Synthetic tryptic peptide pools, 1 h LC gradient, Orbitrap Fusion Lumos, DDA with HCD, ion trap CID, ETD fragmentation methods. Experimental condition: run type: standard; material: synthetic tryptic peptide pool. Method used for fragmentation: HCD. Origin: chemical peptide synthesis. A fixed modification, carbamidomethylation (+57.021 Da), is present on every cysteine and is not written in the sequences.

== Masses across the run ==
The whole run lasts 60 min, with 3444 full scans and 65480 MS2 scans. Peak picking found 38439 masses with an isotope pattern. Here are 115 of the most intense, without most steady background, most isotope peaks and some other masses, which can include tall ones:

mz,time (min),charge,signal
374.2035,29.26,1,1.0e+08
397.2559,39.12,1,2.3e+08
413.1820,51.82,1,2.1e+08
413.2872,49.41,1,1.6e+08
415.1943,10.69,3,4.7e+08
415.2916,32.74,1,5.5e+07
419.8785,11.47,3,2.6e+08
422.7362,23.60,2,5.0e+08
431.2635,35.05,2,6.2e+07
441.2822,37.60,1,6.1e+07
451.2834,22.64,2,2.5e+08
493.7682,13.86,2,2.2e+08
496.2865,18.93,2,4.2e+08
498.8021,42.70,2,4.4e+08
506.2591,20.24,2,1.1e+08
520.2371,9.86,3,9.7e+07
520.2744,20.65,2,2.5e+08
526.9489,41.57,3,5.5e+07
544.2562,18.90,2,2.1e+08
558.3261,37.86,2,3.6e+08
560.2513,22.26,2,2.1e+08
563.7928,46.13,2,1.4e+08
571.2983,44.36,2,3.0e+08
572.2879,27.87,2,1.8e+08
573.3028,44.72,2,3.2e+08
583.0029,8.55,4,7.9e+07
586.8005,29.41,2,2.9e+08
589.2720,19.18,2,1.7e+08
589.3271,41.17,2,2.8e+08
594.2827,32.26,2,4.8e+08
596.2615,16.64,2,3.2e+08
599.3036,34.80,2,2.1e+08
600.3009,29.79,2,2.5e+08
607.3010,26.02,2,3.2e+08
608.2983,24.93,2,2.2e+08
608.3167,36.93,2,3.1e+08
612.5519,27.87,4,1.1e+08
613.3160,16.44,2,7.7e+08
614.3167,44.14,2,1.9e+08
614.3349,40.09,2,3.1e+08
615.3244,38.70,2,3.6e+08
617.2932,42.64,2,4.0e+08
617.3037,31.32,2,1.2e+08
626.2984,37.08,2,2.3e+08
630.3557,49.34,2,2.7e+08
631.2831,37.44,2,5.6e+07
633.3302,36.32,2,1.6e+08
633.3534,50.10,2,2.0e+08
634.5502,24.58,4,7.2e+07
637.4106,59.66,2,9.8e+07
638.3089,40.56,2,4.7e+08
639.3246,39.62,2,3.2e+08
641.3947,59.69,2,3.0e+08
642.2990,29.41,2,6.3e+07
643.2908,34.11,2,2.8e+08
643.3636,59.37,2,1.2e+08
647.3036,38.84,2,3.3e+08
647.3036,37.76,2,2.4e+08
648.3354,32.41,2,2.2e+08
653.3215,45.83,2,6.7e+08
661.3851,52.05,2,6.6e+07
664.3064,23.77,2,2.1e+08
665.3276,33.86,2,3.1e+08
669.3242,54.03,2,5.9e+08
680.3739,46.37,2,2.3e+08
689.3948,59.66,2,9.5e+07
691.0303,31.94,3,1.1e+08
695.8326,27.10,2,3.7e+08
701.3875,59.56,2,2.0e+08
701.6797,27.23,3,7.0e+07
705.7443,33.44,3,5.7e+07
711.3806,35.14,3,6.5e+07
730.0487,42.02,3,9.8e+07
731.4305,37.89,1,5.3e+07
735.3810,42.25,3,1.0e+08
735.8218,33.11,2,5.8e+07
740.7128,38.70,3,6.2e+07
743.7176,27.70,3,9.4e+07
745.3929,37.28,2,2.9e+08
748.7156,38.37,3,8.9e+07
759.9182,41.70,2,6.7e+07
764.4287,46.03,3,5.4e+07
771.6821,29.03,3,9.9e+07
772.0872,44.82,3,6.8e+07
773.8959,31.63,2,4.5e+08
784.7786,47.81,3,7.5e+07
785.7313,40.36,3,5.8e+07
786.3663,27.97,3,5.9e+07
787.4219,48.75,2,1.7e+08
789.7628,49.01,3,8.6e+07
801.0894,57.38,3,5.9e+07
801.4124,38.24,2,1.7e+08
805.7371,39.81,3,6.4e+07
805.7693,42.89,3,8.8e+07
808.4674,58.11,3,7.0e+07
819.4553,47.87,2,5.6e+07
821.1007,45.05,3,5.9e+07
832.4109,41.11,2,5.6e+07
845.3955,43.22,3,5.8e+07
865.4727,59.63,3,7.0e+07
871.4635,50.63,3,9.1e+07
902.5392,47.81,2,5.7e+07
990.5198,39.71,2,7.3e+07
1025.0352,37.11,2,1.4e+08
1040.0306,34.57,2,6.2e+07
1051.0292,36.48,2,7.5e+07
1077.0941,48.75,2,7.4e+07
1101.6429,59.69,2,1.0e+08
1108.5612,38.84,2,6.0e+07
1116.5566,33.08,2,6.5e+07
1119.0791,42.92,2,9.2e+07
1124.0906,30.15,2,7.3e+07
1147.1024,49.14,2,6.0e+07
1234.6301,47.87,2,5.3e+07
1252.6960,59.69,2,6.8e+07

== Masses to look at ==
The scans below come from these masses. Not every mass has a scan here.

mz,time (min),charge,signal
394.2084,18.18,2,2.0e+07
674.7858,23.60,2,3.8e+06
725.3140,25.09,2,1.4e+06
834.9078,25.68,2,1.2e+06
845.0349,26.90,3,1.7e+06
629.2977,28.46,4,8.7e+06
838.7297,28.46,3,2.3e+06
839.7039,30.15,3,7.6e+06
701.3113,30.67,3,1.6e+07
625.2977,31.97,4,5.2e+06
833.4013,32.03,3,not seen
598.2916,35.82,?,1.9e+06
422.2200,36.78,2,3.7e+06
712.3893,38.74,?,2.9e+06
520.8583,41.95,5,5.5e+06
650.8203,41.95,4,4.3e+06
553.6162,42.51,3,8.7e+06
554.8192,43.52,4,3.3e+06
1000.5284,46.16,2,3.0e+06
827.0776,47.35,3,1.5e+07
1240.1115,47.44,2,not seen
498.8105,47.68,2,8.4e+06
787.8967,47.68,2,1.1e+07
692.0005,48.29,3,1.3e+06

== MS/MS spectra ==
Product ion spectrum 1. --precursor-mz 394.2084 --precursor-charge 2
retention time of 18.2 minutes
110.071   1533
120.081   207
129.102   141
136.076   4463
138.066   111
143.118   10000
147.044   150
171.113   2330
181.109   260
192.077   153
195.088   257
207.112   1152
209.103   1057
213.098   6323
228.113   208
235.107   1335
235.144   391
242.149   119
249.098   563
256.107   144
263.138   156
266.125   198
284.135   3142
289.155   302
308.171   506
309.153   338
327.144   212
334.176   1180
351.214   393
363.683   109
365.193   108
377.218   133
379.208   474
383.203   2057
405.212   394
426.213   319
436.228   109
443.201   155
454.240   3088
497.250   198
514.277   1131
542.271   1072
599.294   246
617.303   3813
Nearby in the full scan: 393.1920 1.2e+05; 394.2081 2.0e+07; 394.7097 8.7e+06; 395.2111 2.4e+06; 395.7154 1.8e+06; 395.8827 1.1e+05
Suggested sequence: AVYAVAHG [99%]
Ions assigned: 213.098 y2 +HG | 284.135 y3 +A | 383.203 y4 +V | 454.240 y5 +A | 617.303 y6 +Y | 309.153 y6(2+) | 171.113 b2 +AV | 334.176 b3 +Y | 405.212 b4 +A | 195.088 y2-H2O | 266.125 y3-H2O | 365.193 y4-H2O | 143.118 a2 | 377.218 a4 | 181.109 internal AH-CO | 207.112 internal YA-CO | 209.103 internal AH | 235.107 internal YA | 235.144 internal VY-CO | 242.149 internal AVA | 263.138 internal VY | 308.171 internal VAH | 379.208 internal AVAH | 110.071 immonium H | 136.076 immonium Y

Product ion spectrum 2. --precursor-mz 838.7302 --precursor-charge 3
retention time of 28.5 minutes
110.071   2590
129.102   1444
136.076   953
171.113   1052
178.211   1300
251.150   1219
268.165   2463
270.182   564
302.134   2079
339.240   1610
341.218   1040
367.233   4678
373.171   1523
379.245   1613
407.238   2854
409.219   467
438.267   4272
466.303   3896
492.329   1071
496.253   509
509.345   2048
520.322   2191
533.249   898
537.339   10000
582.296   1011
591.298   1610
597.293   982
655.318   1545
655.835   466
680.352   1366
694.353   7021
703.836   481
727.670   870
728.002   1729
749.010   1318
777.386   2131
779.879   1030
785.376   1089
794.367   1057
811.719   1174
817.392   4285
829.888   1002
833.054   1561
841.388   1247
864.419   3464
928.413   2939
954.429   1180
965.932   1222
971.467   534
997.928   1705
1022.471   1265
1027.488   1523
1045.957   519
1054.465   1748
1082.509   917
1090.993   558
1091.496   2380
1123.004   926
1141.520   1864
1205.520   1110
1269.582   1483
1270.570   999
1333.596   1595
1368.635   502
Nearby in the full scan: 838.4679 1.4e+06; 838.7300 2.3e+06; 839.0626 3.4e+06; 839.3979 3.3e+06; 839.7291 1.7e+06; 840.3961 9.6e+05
Suggested sequence: GLVHLCCNKVQNYSM(+15.99)PTSSFR [99%]
Ions assigned: 409.219 y3 +SFR | 496.253 y4 +S | 597.293 y5 +T | 694.353 y6 +P | 841.388 y7 +M(+15.99) | 928.413 y8 +S | 1091.496 y9 +Y | 1205.520 y10 +N | 1333.596 y11 +Q | 997.928 y16(2+) | 1054.465 y17(2+) +L | 1123.004 y18(2+) +H | 749.010 y18(3+) | 171.113 b2 +GL | 270.182 b3 +V | 407.238 b4 +H | 520.322 b5 +L | 680.352 b6 +C | 954.429 b8 +CN | 1082.509 b9 +K | 591.298 b10(2+) +V | 655.318 b11(2+) +Q | 777.386 y7-CH4SO | 864.419 y8-CH4SO | 1027.488 y9-CH4SO | 1141.520 y10-CH4SO | 1269.582 y11-CH4SO | 1368.635 y12-CH4SO | 965.932 y16-CH4SO(2+) | 1022.471 y17-CH4SO(2+) | 1045.957 y17-NH3(2+) | 1090.993 y18-CH4SO(2+) | 533.249 b9-NH3(2+) | 582.296 b10-H2O(2+) | 703.836 b12-NH3(2+) | 785.376 b13-NH3(2+) | 379.245 a4 | 492.329 a5 | 817.392 p-CH4SO(3+) | 833.054 p-NH3(3+) | 373.171 internal PTSS | 110.071 immonium H | 136.076 immonium Y | 1270.570 y11-CH4SO isotope

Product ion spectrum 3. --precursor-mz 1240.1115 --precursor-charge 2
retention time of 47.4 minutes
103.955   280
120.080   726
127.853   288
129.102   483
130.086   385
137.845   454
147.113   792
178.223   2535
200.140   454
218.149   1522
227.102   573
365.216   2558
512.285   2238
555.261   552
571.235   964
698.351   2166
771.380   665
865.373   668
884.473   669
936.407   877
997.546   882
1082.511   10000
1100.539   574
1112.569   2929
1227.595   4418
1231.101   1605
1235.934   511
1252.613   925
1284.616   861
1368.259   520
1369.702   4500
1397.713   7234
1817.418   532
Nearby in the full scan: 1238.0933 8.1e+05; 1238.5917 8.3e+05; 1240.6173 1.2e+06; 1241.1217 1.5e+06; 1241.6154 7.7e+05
Suggested sequence: VAERWELLDDGIPGTEGEFFAK [99%]
Ions assigned: 147.113 y1 +K | 218.149 y2 +A | 365.216 y3 +F | 512.285 y4 +F | 698.351 y6 +GE | 1082.511 y10 | 1252.613 y12 +GI | 771.380 b6 | 884.473 b7 +L | 997.546 b8 +L | 1112.569 b9 +D | 1227.595 b10 +D | 1284.616 b11 +G | 1397.713 b12 +I | 129.102 y1-H2O | 130.086 y1-NH3 | 200.140 y2-H2O | 1369.702 a12 | 1231.101 p-H2O(2+) | 571.235 internal PGTEGE | 120.080 immonium F

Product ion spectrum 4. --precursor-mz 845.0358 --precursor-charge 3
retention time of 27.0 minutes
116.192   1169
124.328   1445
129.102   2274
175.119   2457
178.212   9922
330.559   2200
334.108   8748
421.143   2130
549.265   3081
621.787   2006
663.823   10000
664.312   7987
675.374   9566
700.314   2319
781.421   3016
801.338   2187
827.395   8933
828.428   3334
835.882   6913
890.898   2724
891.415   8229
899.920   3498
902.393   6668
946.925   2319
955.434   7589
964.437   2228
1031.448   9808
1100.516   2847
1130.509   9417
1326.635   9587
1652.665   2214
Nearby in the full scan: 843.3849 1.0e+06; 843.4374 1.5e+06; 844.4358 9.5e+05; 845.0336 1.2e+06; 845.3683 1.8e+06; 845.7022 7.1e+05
Suggested sequence: ADM(+15.99)SWQQETNPVVETHDSEASR [99%]
Ions assigned: 175.119 y1 +R | 549.265 y5 | 801.338 y7 +HD | 902.393 y8 +T | 1031.448 y9 +E | 1130.509 y10 +V | 1326.635 y12 +PV | 663.823 y12(2+) | 835.882 y15(2+) +ETN | 899.920 y16(2+) +Q | 1100.516 y19(2+) +SWQ | 334.108 b3 +ADM(+15.99) | 421.143 b4 +S | 890.898 y16-H2O(2+) | 891.415 y16-NH3(2+) | 955.434 y17-NH3(2+)

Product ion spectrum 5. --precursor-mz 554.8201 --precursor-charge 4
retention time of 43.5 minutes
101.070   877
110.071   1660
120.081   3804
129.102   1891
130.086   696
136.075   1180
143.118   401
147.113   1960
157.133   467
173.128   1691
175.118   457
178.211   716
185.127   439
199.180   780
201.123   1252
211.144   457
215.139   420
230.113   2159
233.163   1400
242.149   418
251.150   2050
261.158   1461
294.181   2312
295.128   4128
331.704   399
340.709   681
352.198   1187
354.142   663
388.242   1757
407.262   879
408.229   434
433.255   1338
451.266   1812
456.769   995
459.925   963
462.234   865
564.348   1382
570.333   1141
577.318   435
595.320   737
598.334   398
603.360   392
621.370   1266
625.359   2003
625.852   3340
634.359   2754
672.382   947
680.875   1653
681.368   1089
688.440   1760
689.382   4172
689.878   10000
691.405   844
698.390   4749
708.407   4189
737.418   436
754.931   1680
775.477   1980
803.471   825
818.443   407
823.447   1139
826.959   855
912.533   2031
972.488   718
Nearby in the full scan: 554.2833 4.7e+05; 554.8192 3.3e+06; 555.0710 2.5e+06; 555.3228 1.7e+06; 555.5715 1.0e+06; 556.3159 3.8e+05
Suggested sequence: LHTVLGSIQQNIHSPALLFK [99%]
Ions assigned: 147.113 y1 +K | 294.181 y2 +F | 407.262 y3 +L | 688.440 y6 +PAL | 775.477 y7 +S | 388.242 y7(2+) | 912.533 y8 +H | 456.769 y8(2+) | 570.333 y10(2+) +NI | 634.359 y11(2+) +Q | 698.390 y12(2+) +Q | 754.931 y13(2+) +I | 826.959 y15(2+) +GS | 251.150 b2 +LH | 352.198 b3 +T | 451.266 b4 +V | 564.348 b5 +L | 621.370 b6 +G | 708.407 b7 +S | 129.102 y1-H2O | 130.086 y1-NH3 | 625.359 y11-H2O(2+) | 625.852 y11-NH3(2+) | 689.382 y12-H2O(2+) | 689.878 y12-NH3(2+) | 818.443 y15-NH3(2+) | 433.255 b4-H2O | 603.360 b6-H2O | 803.471 b8-H2O | 157.133 internal AL-CO | 173.128 internal TV-CO | 185.127 internal AL | 201.123 internal TV | 233.163 internal LF-CO | 242.149 internal IQ | 261.158 internal LF | 101.070 immonium Q | 110.071 immonium H | 120.081 immonium F

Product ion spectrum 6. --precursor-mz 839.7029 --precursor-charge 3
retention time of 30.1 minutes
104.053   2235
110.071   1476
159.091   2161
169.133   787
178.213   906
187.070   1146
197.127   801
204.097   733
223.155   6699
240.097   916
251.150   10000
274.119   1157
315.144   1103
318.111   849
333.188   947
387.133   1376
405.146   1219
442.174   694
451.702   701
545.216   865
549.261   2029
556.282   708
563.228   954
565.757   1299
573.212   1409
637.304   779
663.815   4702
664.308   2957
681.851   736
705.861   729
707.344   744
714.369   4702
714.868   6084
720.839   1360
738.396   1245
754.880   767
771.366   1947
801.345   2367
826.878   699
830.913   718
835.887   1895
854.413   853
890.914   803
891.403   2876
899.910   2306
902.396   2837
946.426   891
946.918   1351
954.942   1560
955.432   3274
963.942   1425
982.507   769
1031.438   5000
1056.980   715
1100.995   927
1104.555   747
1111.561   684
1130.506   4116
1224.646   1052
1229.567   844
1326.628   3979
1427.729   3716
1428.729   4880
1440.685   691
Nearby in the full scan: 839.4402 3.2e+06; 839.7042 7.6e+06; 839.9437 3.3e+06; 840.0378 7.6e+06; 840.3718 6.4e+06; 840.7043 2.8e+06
Relative to scan 4, the neutral mass is about 16.00 Da lighter. Shared peaks include scan 4's y7, y8, y9, y10, y12, y12(2+), y15(2+) and y16(2+). Moved by the same mass: that scan's b3 to 318.111, b4 to 405.146.
Suggested sequence: ADMSWQQETNPVVETHDSEASR [99%]
Ions assigned: 333.188 y3 +ASR | 549.261 y5 +SE | 801.345 y7 +HD | 902.396 y8 +T | 451.702 y8(2+) | 1031.438 y9 +E | 1130.506 y10 +V | 565.757 y10(2+) | 1229.567 y11 +V | 1326.628 y12 +P | 663.815 y12(2+) | 1440.685 y13 +N | 720.839 y13(2+) | 771.366 y14(2+) +T | 835.887 y15(2+) +E | 899.910 y16(2+) +Q | 963.942 y17(2+) +Q | 1056.980 y18(2+) +W | 187.070 b2 +AD | 318.111 b3 +M | 405.146 b4 +S | 826.878 y15-H2O(2+) | 890.914 y16-H2O(2+) | 891.403 y16-NH3(2+) | 954.942 y17-H2O(2+) | 955.432 y17-NH3(2+) | 387.133 b4-H2O | 573.212 b5-H2O | 169.133 internal PV-CO | 197.127 internal PV | 274.119 internal SW | 315.144 internal WQ | 104.053 immonium M | 110.071 immonium H | 159.091 immonium W | 664.308 y12(2+) isotope

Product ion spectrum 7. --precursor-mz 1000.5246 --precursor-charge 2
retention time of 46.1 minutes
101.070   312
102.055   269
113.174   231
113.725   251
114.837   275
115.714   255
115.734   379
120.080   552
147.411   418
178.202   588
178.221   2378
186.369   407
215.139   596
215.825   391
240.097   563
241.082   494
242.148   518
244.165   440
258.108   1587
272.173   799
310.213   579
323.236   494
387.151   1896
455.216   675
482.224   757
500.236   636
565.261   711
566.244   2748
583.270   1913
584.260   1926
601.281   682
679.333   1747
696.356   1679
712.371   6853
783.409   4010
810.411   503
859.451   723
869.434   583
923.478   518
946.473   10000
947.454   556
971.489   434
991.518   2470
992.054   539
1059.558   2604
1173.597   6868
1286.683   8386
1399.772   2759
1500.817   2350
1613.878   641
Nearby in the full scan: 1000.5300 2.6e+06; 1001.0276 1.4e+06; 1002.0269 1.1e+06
Suggested sequence: QEELTILNIYAPNTGAPR [99%]
Ions assigned: 272.173 y2 +PR | 712.371 y7 | 783.409 y8 +A | 946.473 y9 +Y | 1059.558 y10 +I | 1173.597 y11 +N | 1286.683 y12 +L | 1399.772 y13 +I | 1500.817 y14 +T | 258.108 b2 +QE | 387.151 b3 +E | 500.236 b4 +L | 601.281 b5 +T | 240.097 b2-H2O | 241.082 b2-NH3 | 482.224 b4-H2O | 583.270 b5-H2O | 584.260 b5-NH3 | 696.356 b6-H2O | 923.478 b8-H2O | 101.070 a1 | 991.518 p-H2O(2+) | 215.139 internal LT | 102.055 immonium E

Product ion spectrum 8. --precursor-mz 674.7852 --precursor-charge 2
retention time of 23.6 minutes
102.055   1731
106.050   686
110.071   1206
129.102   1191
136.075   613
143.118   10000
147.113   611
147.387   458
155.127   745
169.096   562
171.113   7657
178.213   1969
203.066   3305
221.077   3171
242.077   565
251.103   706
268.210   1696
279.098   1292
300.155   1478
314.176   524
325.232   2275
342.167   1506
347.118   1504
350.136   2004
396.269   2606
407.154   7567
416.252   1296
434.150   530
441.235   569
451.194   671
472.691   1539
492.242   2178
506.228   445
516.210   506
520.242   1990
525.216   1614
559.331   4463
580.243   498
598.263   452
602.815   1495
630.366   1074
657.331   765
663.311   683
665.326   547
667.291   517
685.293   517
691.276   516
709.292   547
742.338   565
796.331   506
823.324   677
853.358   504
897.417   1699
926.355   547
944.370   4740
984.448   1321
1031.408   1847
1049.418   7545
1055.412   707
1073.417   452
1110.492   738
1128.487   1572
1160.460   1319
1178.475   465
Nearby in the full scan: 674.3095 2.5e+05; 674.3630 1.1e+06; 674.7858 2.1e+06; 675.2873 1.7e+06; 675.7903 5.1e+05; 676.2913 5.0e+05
Suggested sequence: GLEPEHSFSGSDS [99%]
Ions assigned: 106.050 y1 +S | 221.077 y2 +D | 823.324 y8 | 1049.418 y10 +PE | 525.216 y10(2+) | 1178.475 y11 +E | 171.113 b2 +GL | 300.155 b3 +E | 663.311 b6 +PEH | 897.417 b8 +SF | 984.448 b9 +S | 1128.487 b11 +GS | 203.066 y2-H2O | 347.118 y4-H2O | 434.150 y5-H2O | 1031.408 y10-H2O | 516.210 y10-H2O(2+) | 1160.460 y11-H2O | 1110.492 b11-H2O | 143.118 a2 | 451.194 internal PEHS | 598.263 internal PEHSF | 685.293 internal PEHSFS | 102.055 immonium E | 110.071 immonium H

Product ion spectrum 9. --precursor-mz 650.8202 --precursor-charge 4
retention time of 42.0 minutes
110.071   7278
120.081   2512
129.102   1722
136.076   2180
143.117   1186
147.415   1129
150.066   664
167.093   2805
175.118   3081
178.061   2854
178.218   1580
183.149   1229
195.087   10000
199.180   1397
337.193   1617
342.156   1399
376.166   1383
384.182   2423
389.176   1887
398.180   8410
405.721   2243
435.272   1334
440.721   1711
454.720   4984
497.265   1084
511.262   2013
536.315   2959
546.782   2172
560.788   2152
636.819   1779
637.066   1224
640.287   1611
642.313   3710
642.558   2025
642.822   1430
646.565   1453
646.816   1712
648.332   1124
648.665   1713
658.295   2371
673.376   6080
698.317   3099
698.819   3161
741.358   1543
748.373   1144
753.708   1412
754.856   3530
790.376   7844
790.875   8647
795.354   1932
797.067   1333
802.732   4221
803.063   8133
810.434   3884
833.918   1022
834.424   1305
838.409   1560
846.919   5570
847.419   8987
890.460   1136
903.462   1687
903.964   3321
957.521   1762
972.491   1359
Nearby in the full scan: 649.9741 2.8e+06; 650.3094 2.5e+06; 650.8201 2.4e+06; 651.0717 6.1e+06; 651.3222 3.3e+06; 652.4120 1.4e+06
Suggested sequence: GHFNTTHLLALCDYFHHTFIR [99%]
Ions assigned: 175.118 y1 +R | 435.272 y3 +FI | 536.315 y4 +T | 673.376 y5 +H | 337.193 y5(2+) | 810.434 y6 +H | 405.721 y6(2+) | 560.788 y8(2+) +YF | 698.317 y10(2+) +CD | 754.856 y11(2+) +L | 790.376 y12(2+) +A | 846.919 y13(2+) +L | 903.462 y14(2+) +L | 648.332 y15(3+) +H | 753.708 y18(3+) +NTT | 802.732 y19(3+) +F | 195.087 b2 +GH | 342.156 b3 +F | 658.295 b6 +NTT | 795.354 b7 +H | 398.180 b7(2+) | 454.720 b8(2+) +L | 511.262 b9(2+) +L | 546.782 b10(2+) +A | 838.409 y13-NH3(2+) | 640.287 b6-H2O | 389.176 b7-H2O(2+) | 167.093 a2 | 646.565 p-NH3(4+) | 110.071 immonium H | 120.081 immonium F | 136.076 immonium Y | 646.816 p-NH3(4+) isotope | 648.665 y15(3+) isotope | 698.819 y10(2+) isotope | 790.875 y12(2+) isotope | 803.063 y19(3+) isotope | 847.419 y13(2+) isotope | 903.964 y14(2+) isotope

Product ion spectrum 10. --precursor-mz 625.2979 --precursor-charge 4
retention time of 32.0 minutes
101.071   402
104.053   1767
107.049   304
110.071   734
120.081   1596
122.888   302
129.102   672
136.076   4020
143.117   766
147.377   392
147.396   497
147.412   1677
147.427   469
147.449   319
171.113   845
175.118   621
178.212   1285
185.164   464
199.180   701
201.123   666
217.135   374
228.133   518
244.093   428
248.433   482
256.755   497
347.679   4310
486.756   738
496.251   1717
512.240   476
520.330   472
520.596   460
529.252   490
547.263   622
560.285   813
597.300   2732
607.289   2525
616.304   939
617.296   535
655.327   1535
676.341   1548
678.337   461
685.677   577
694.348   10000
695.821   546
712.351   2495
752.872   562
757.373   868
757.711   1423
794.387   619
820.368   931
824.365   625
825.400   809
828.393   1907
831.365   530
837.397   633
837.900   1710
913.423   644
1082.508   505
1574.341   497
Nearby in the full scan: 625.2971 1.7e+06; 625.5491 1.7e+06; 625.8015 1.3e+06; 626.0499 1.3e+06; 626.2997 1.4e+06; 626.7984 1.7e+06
Against scan 2, this peptide measures about 16.01 Da lighter. The peaks in common include scan 2's b2, b5, b9, b11(2+), y4, y5 and y6. Moved by the same mass: that scan's y7 to 825.400.
Suggested sequence: GLVHLCCNKVQNYSMPTSSFR [99%]
Ions assigned: 175.118 y1 +R | 496.251 y4 +SSF | 597.300 y5 +T | 694.348 y6 +P | 347.679 y6(2+) | 825.400 y7 +M | 171.113 b2 +GL | 520.330 b5 +VHL | 1082.508 b9 | 655.327 b11(2+) +VQ | 712.351 b12(2+) +N | 837.397 b14(2+) +YS | 676.341 y6-H2O | 828.393 b14-H2O(2+) | 143.117 a2 | 228.133 internal VQ | 101.071 immonium Q | 104.053 immonium M | 110.071 immonium H | 120.081 immonium F | 136.076 immonium Y

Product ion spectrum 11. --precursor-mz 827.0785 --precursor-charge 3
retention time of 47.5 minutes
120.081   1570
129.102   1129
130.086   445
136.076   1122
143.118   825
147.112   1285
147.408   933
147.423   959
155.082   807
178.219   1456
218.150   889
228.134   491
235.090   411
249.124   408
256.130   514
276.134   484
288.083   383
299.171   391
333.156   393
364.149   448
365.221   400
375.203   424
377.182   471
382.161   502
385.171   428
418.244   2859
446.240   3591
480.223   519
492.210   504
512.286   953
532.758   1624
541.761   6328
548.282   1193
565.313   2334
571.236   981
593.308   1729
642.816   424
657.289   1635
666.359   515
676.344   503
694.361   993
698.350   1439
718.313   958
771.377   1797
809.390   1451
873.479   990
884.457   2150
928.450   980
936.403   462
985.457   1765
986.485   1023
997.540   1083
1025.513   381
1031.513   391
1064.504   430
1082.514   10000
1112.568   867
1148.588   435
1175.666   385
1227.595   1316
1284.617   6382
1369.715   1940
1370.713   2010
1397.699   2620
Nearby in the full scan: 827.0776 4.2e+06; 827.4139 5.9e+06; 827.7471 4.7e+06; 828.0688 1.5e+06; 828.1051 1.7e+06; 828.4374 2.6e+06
The same neutral mass as scan 3, in a different charge state and at about the same time. Recurring here: that scan's b11, b12, y1, y2, y3, y4, y6 and y10.
Suggested sequence: VAERWELLDDGIPGTEGEFFAK [99%]
Ions assigned: 147.112 y1 +K | 218.150 y2 +A | 365.221 y3 +F | 512.286 y4 +F | 698.350 y6 +GE | 928.450 y8 +TE | 985.457 y9 +G | 1082.514 y10 +P | 541.761 y10(2+) | 771.377 b6 | 884.457 b7 +L | 997.540 b8 +L | 1112.568 b9 +D | 1227.595 b10 +D | 1284.617 b11 +G | 642.816 b11(2+) | 1397.699 b12 +I | 129.102 y1-H2O | 130.086 y1-NH3 | 809.390 y7-H2O | 1064.504 y10-H2O | 532.758 y10-H2O(2+) | 377.182 b6-H2O(2+) | 548.282 b9-NH3(2+) | 143.118 a2 | 1369.715 a12 | 155.082 internal PG | 256.130 internal PGT | 288.083 internal DDG | 385.171 internal PGTE | 571.236 internal PGTEGE | 120.081 immonium F | 1370.713 a12 isotope

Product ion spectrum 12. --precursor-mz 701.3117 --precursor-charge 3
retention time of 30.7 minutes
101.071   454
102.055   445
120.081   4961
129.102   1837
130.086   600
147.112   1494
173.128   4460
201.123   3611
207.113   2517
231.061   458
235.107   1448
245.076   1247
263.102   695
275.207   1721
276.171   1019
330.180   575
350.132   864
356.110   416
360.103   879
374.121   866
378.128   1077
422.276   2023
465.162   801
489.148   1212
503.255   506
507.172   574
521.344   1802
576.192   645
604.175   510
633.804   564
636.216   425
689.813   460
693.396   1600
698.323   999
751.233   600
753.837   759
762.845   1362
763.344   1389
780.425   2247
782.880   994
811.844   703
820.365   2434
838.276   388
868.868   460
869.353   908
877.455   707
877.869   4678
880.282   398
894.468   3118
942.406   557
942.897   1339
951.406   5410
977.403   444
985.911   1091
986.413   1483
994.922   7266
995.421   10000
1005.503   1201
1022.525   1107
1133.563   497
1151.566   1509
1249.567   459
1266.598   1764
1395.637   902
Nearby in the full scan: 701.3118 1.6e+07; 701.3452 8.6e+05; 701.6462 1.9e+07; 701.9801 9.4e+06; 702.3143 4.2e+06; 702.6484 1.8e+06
Suggested sequence: ISFDDEEDEQNSGDVFKK [99%]
Ions assigned: 147.112 y1 +K | 275.207 y2 +K | 422.276 y3 +F | 521.344 y4 +V | 693.396 y6 +GD | 780.425 y7 +S | 894.468 y8 +N | 1022.525 y9 +Q | 1151.566 y10 +E | 1266.598 y11 +D | 633.804 y11(2+) | 1395.637 y12 +E | 698.323 y12(2+) | 762.845 y13(2+) +E | 820.365 y14(2+) +D | 877.869 y15(2+) +D | 951.406 y16(2+) +F | 994.922 y17(2+) +S | 201.123 b2 +IS | 129.102 y1-H2O | 130.086 y1-NH3 | 1005.503 y9-NH3 | 503.255 y9-NH3(2+) | 1133.563 y10-H2O | 1249.567 y11-NH3 | 689.813 y12-NH3(2+) | 753.837 y13-H2O(2+) | 811.844 y14-NH3(2+) | 868.868 y15-H2O(2+) | 869.353 y15-NH3(2+) | 942.406 y16-H2O(2+) | 942.897 y16-NH3(2+) | 985.911 y17-H2O(2+) | 986.413 y17-NH3(2+) | 330.180 b3-H2O | 173.128 a2 | 207.113 internal SF-CO | 231.061 internal DD | 235.107 internal SF | 245.076 internal DE | 263.102 internal FD | 276.171 internal FK | 350.132 internal SFD | 356.110 internal DEE-H2O | 360.103 internal DDE | 374.121 internal DEE | 378.128 internal FDD | 465.162 internal SFDD | 489.148 internal DDEE | 507.172 internal FDDE | 101.071 immonium Q | 102.055 immonium E | 120.081 immonium F | 763.344 y13(2+) isotope | 995.421 y17(2+) isotope

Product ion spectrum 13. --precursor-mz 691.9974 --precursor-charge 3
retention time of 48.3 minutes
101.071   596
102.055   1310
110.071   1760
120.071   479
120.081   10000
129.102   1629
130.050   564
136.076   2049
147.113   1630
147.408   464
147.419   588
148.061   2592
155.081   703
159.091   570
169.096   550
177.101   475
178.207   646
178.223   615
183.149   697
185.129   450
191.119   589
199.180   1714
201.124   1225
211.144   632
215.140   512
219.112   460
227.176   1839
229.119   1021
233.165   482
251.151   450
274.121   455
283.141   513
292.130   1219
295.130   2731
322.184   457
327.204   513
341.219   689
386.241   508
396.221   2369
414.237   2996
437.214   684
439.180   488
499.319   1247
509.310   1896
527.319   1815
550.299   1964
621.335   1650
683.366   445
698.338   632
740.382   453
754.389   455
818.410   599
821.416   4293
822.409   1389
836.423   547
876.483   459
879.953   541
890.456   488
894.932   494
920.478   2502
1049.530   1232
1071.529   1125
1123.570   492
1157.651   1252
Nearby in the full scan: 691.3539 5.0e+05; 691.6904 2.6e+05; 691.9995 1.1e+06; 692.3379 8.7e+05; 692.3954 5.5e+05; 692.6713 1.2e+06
Suggested sequence: DLAHLAAEVEGKCLQSGFE [90%]
Ions assigned: 148.061 y1 +E | 295.130 y2 +F | 439.180 y4 +SG | 229.119 b2 +DL | 437.214 b4 +AH | 219.112 b4(2+) | 550.299 b5 +L | 621.335 b6 +A | 821.416 b8 +AE | 920.478 b9 +V | 1049.530 b10 +E | 754.389 b14(2+) | 818.410 b15(2+) +Q | 130.050 y1-H2O | 201.124 a2 | 185.129 internal LA | 251.151 internal HL | 274.121 internal CL | 292.130 internal SGF | 322.184 internal LAH | 414.237 internal VEGK | 101.071 immonium Q | 102.055 immonium E | 110.071 immonium H | 120.081 immonium F | 822.409 b8 isotope

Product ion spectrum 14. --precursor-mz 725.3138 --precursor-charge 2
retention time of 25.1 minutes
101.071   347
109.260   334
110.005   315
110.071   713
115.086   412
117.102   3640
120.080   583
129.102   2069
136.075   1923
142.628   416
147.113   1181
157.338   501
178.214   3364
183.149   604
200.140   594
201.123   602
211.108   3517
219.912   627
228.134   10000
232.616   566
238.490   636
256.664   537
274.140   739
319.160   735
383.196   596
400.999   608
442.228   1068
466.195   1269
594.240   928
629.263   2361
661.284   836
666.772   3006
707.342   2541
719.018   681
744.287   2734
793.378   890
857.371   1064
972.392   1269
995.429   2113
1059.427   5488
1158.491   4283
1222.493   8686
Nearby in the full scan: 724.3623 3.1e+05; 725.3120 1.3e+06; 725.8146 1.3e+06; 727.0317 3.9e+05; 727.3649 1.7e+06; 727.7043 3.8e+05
Suggested sequence: VQYSDIDYM(+15.99)DGK [99%]
Ions assigned: 147.113 y1 +K | 319.160 y3 +DG | 466.195 y4 +M(+15.99) | 629.263 y5 +Y | 744.287 y6 +D | 857.371 y7 +I | 972.392 y8 +D | 1059.427 y9 +S | 1222.493 y10 +Y | 228.134 b2 +VQ | 129.102 y1-H2O | 793.378 y7-CH4SO | 995.429 y9-CH4SO | 1158.491 y10-CH4SO | 666.772 y11-H2O(2+) | 211.108 b2-NH3 | 200.140 a2 | 101.071 immonium Q | 136.075 immonium Y

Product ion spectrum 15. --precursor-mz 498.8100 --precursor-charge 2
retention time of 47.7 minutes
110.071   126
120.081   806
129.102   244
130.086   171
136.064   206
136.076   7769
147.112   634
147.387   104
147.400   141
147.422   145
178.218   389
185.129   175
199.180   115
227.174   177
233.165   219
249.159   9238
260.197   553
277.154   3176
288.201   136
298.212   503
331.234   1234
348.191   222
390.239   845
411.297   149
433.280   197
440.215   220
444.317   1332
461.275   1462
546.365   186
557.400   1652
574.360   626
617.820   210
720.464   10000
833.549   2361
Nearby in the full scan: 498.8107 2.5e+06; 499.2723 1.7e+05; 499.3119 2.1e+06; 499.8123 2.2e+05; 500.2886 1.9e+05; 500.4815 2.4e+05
Suggested sequence: YLYLLALK [99%]
Ions assigned: 147.112 y1 +K | 260.197 y2 +L | 331.234 y3 +A | 444.317 y4 +L | 557.400 y5 +L | 720.464 y6 +Y | 833.549 y7 +L | 277.154 b2 +YL | 440.215 b3 +Y | 129.102 y1-H2O | 130.086 y1-NH3 | 249.159 a2 | 185.129 internal LA | 199.180 internal LL-CO | 227.174 internal LL | 298.212 internal LLA | 390.239 internal LYL | 411.297 internal LLAL | 461.275 internal YLLA | 136.076 immonium Y

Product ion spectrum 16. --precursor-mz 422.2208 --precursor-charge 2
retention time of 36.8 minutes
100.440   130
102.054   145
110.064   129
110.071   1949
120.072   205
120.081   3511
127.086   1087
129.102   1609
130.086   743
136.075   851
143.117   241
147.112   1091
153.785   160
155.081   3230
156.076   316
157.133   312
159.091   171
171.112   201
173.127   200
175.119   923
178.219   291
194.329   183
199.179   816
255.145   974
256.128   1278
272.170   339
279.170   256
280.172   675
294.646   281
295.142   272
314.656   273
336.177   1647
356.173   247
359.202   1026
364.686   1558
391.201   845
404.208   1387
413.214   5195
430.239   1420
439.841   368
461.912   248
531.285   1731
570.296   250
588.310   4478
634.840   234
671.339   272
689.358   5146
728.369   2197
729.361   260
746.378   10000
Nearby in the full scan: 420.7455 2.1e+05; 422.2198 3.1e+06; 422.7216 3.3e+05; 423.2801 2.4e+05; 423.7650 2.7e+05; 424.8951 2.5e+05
Suggested sequence: PGTGTASPR [99%]
Ions assigned: 175.119 y1 +R | 272.170 y2 +P | 359.202 y3 +S | 430.239 y4 +A | 531.285 y5 +T | 588.310 y6 +G | 689.358 y7 +T | 746.378 y8 +G | 155.081 b2 +PG | 256.128 b3 +T | 255.145 y2-NH3 | 570.296 y6-H2O | 671.339 y7-H2O | 336.177 y7-H2O(2+) | 728.369 y8-H2O | 729.361 y8-NH3 | 364.686 y8-H2O(2+) | 295.142 b4-H2O | 127.086 a2 | 413.214 p-H2O(2+)

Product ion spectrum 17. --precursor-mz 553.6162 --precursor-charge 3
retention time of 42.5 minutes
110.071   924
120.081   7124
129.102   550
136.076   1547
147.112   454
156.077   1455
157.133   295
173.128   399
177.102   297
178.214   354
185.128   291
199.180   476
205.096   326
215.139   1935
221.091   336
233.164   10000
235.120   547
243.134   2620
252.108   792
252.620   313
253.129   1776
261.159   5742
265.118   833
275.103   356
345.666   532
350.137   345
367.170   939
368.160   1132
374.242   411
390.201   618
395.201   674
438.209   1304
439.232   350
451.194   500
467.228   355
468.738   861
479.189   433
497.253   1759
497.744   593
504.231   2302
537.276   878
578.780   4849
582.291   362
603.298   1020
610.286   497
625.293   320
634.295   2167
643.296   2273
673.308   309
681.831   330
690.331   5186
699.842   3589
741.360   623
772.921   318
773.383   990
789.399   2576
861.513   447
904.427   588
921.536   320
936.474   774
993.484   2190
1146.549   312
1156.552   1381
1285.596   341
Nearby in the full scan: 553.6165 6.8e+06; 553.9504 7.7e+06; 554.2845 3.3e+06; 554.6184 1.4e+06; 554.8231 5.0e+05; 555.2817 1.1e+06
Suggested sequence: LFLEYGFVSVHNPH [99%]
Ions assigned: 156.077 y1 +H | 253.129 y2 +P | 367.170 y3 +N | 504.231 y4 +H | 252.620 y4(2+) | 603.298 y5 +V | 690.331 y6 +S | 345.666 y6(2+) | 789.399 y7 +V | 395.201 y7(2+) | 936.474 y8 +F | 468.738 y8(2+) | 993.484 y9 +G | 497.253 y9(2+) | 1156.552 y10 +Y | 578.780 y10(2+) | 1285.596 y11 +E | 643.296 y11(2+) | 699.842 y12(2+) +L | 773.383 y13(2+) +F | 261.159 b2 +LF | 374.242 b3 +L | 235.120 y2-H2O | 673.308 y6-NH3 | 634.295 y11-H2O(2+) | 233.164 a2 | 177.102 internal GF-CO | 205.096 internal GF | 215.139 internal LE-CO | 221.091 internal YG | 243.134 internal LE | 252.108 internal HN | 350.137 internal EYG | 368.160 internal YGF | 390.201 internal FLE | 438.209 internal SVHN | 467.228 internal YGFV | 110.071 immonium H | 120.081 immonium F | 136.076 immonium Y

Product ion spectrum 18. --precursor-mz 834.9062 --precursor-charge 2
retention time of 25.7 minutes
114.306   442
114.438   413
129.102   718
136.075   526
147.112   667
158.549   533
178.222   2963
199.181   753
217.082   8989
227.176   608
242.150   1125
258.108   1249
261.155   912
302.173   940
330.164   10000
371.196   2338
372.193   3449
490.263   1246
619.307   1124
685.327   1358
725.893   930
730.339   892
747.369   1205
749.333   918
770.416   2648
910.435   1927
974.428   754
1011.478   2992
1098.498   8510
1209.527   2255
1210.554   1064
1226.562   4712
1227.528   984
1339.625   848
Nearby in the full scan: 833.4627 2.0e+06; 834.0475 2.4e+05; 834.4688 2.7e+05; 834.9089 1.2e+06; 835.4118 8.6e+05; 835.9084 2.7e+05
Suggested sequence: SEIIQSTYQETQNK [99%]
Ions assigned: 147.112 y1 +K | 261.155 y2 +N | 490.263 y4 +TQ | 619.307 y5 +E | 747.369 y6 +Q | 910.435 y7 +Y | 1011.478 y8 +T | 1098.498 y9 +S | 1226.562 y10 +Q | 1339.625 y11 +I | 217.082 b2 +SE | 330.164 b3 +I | 129.102 y1-H2O | 372.193 y3-NH3 | 730.339 y6-NH3 | 1209.527 y10-NH3 | 302.173 a3 | 199.181 internal II-CO | 227.176 internal II | 242.150 internal IQ | 258.108 internal QE | 136.075 immonium Y

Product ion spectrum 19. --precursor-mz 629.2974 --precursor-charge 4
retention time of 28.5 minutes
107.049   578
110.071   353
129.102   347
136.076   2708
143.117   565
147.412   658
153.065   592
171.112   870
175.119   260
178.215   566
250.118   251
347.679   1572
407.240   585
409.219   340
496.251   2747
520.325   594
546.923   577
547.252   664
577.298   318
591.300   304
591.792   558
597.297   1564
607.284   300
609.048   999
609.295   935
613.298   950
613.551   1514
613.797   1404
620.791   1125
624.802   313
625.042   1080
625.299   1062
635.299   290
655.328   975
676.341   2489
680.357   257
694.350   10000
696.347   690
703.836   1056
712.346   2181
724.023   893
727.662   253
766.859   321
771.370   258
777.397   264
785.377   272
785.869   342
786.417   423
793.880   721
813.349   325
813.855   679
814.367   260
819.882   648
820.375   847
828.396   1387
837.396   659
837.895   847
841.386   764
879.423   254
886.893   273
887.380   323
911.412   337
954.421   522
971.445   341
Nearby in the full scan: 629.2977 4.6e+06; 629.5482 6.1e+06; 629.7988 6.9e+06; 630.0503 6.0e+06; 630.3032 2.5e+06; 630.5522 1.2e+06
Same neutral mass as scan 2, in a different charge state and at about the same time. Shared peaks include scan 2's b8, b10(2+), b11(2+), y3, y4, y5, y6 and y7.
Suggested sequence: GLVHLCCNKVQNYSM(+15.99)PTSSFR [99%]
Ions assigned: 175.119 y1 +R | 409.219 y3 +SF | 496.251 y4 +S | 597.297 y5 +T | 694.350 y6 +P | 347.679 y6(2+) | 841.386 y7 +M(+15.99) | 837.895 y14(2+) | 171.112 b2 +GL | 407.240 b4 +VH | 520.325 b5 +L | 680.357 b6 +C | 954.421 b8 +CN | 591.300 b10(2+) +KV | 655.328 b11(2+) +Q | 712.346 b12(2+) +N | 793.880 b13(2+) +Y | 837.396 b14(2+) +S | 676.341 y6-H2O | 777.397 y7-CH4SO | 703.836 b12-NH3(2+) | 828.396 b14-H2O(2+) | 143.117 a2 | 613.298 p-CH4SO(4+) | 625.042 p-NH3(4+) | 110.071 immonium H | 136.076 immonium Y | 613.551 p-CH4SO(4+) isotope | 613.797 p-CH4SO(4+) 2nd isotope | 625.299 p-NH3(4+) isotope

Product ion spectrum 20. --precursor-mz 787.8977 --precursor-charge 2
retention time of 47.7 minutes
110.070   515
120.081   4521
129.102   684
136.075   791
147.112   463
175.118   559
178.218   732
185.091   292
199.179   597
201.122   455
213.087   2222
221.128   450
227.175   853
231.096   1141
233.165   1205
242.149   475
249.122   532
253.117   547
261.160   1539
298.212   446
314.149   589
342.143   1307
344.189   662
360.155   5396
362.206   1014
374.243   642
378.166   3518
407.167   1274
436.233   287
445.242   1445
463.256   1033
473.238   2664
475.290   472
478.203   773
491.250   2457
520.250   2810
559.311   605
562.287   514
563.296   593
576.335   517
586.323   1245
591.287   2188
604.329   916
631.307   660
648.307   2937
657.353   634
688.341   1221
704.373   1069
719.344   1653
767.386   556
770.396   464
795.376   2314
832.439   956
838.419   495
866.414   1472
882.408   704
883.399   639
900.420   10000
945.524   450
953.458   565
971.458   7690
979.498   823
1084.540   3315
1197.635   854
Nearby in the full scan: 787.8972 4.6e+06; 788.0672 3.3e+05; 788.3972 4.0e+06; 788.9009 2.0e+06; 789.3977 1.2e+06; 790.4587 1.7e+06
Suggested sequence: ETFLLAPDGHLQFS [99%]
Ions assigned: 253.117 y2 +FS | 688.341 y6 | 900.420 y8 +PD | 971.458 y9 +A | 1084.540 y10 +L | 1197.635 y11 +L | 231.096 b2 +ET | 378.166 b3 +F | 491.250 b4 +L | 604.329 b5 +L | 882.408 y8-H2O | 883.399 y8-NH3 | 213.087 b2-H2O | 360.155 b3-H2O | 473.238 b4-H2O | 586.323 b5-H2O | 657.353 b6-H2O | 463.256 a4 | 576.335 a5 | 199.179 internal LL-CO | 221.128 internal TF-CO | 227.175 internal LL | 233.165 internal FL-CO | 242.149 internal LQ | 249.122 internal TF | 261.160 internal FL | 298.212 internal LLA | 362.206 internal TFL | 374.243 internal FLL | 407.167 internal PDGH | 436.233 internal GHLQ | 475.290 internal TFLL | 520.250 internal PDGHL | 648.307 internal PDGHLQ | 110.070 immonium H | 120.081 immonium F

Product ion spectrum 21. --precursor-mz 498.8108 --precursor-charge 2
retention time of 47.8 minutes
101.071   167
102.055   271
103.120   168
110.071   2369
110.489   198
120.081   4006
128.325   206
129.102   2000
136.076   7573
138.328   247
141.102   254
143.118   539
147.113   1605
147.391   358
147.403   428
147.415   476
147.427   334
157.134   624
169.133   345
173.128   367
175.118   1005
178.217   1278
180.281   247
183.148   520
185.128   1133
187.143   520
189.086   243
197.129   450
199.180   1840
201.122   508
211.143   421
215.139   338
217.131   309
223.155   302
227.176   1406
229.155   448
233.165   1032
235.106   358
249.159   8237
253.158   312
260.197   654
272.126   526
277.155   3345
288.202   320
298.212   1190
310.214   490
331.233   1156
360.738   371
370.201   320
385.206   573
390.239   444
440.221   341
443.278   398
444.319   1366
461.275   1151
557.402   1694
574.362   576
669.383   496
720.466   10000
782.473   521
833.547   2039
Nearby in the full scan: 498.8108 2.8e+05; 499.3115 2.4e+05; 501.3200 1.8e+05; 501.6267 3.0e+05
Same precursor as scan 15 and at about the same time. Shared peaks include scan 15's b3, y1, y2, y3, y4, y5, y6 and y7.
Suggested sequence: YLYLLALK [99%]
Ions assigned: 147.113 y1 +K | 260.197 y2 +L | 331.233 y3 +A | 444.319 y4 +L | 557.402 y5 +L | 720.466 y6 +Y | 360.738 y6(2+) | 833.547 y7 +L | 277.155 b2 +YL | 440.221 b3 +Y | 129.102 y1-H2O | 249.159 a2 | 157.134 internal LA-CO | 185.128 internal LA | 199.180 internal LL-CO | 227.176 internal LL | 298.212 internal LLA | 390.239 internal LYL | 461.275 internal YLLA | 136.076 immonium Y

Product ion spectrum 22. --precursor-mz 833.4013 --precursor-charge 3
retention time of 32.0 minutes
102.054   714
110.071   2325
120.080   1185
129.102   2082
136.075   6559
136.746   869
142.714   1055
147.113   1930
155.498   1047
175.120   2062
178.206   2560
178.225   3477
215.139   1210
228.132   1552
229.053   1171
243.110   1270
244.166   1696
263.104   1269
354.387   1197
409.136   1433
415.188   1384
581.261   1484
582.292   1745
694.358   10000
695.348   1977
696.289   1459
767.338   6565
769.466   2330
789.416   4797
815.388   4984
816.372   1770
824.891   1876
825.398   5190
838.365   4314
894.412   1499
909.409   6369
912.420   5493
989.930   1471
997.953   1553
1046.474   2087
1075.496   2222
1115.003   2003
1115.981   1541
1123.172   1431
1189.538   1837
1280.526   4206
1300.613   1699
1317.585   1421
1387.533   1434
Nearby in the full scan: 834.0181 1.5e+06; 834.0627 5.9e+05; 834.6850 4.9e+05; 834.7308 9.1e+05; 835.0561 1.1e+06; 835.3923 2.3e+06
The same neutral mass as scan 10, at another charge and at about the same time. Shared peaks include scan 10's y1, y6 and y7.
Suggested sequence: GLVHLCCNKVQNYSMPTSSFR [99%]
Ions assigned: 175.120 y1 +R | 694.358 y6 | 825.398 y7 +M | 912.420 y8 +S | 1075.496 y9 +Y | 1189.538 y10 +N | 1317.585 y11 +Q | 989.930 y16(2+) | 1046.474 y17(2+) +L | 1115.003 y18(2+) +H | 894.412 y8-H2O | 582.292 b10-H2O(2+) | 110.071 immonium H | 120.080 immonium F | 136.075 immonium Y

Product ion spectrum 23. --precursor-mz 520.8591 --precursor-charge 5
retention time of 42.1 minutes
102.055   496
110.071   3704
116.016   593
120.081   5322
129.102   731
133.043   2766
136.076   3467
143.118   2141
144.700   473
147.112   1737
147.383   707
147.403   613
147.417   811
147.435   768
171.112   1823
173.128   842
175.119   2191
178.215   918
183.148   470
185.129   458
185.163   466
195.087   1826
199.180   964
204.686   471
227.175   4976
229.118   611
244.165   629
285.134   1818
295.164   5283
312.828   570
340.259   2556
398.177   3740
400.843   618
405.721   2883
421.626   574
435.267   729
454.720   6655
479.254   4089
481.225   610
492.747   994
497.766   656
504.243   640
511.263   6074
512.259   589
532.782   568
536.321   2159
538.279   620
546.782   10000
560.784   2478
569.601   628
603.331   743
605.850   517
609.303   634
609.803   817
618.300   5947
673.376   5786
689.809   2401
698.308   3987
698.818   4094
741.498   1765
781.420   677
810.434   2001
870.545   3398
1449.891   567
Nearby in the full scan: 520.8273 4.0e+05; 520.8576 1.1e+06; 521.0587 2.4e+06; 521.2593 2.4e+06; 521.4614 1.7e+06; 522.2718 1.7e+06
The same neutral mass as scan 9, at another charge and at about the same time. Recurring here: that scan's y1, y3, y4, y5, y6, y6(2+), y8(2+) and y10(2+).
Suggested sequence: GHFNTTHLLALCDYFHHTFIR [99%]
Ions assigned: 175.119 y1 +R | 435.267 y3 +FI | 536.321 y4 +T | 673.376 y5 +H | 810.434 y6 +H | 405.721 y6(2+) | 479.254 y7(2+) +F | 560.784 y8(2+) +Y | 618.300 y9(2+) +D | 698.308 y10(2+) +C | 195.087 b2 +GH | 398.177 b7(2+) | 454.720 b8(2+) +L | 511.263 b9(2+) +L | 546.782 b10(2+) +A | 689.809 y10-NH3(2+) | 185.129 internal LA | 199.180 internal LL-CO | 227.175 internal LL | 285.134 internal HF | 110.071 immonium H | 120.081 immonium F | 133.043 immonium C(cam) | 136.076 immonium Y | 698.818 y10(2+) isotope

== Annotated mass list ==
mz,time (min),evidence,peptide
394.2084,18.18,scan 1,AVYAVAHG
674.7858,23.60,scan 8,GLEPEHSFSGSDS
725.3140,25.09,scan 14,VQYSDIDYM(+15.99)DGK
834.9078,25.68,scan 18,SEIIQSTYQETQNK
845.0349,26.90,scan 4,ADM(+15.99)SWQQETNPVVETHDSEASR
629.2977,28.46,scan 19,GLVHLCCNKVQNYSM(+15.99)PTSSFR
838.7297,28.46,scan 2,GLVHLCCNKVQNYSM(+15.99)PTSSFR
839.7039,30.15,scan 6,ADMSWQQETNPVVETHDSEASR
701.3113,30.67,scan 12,ISFDDEEDEQNSGDVFKK
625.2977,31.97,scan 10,GLVHLCCNKVQNYSMPTSSFR
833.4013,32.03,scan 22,GLVHLCCNKVQNYSMPTSSFR
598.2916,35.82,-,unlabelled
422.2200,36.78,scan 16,PGTGTASPR
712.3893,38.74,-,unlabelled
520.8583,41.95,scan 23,GHFNTTHLLALCDYFHHTFIR
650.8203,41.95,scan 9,GHFNTTHLLALCDYFHHTFIR
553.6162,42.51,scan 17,LFLEYGFVSVHNPH
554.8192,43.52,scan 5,LHTVLGSIQQNIHSPALLFK
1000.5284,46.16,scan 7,QEELTILNIYAPNTGAPR
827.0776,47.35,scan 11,VAERWELLDDGIPGTEGEFFAK
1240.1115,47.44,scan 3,VAERWELLDDGIPGTEGEFFAK
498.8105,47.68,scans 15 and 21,YLYLLALK
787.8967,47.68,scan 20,ETFLLAPDGHLQFS
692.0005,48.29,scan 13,DLAHLAAEVEGKCLQSGFE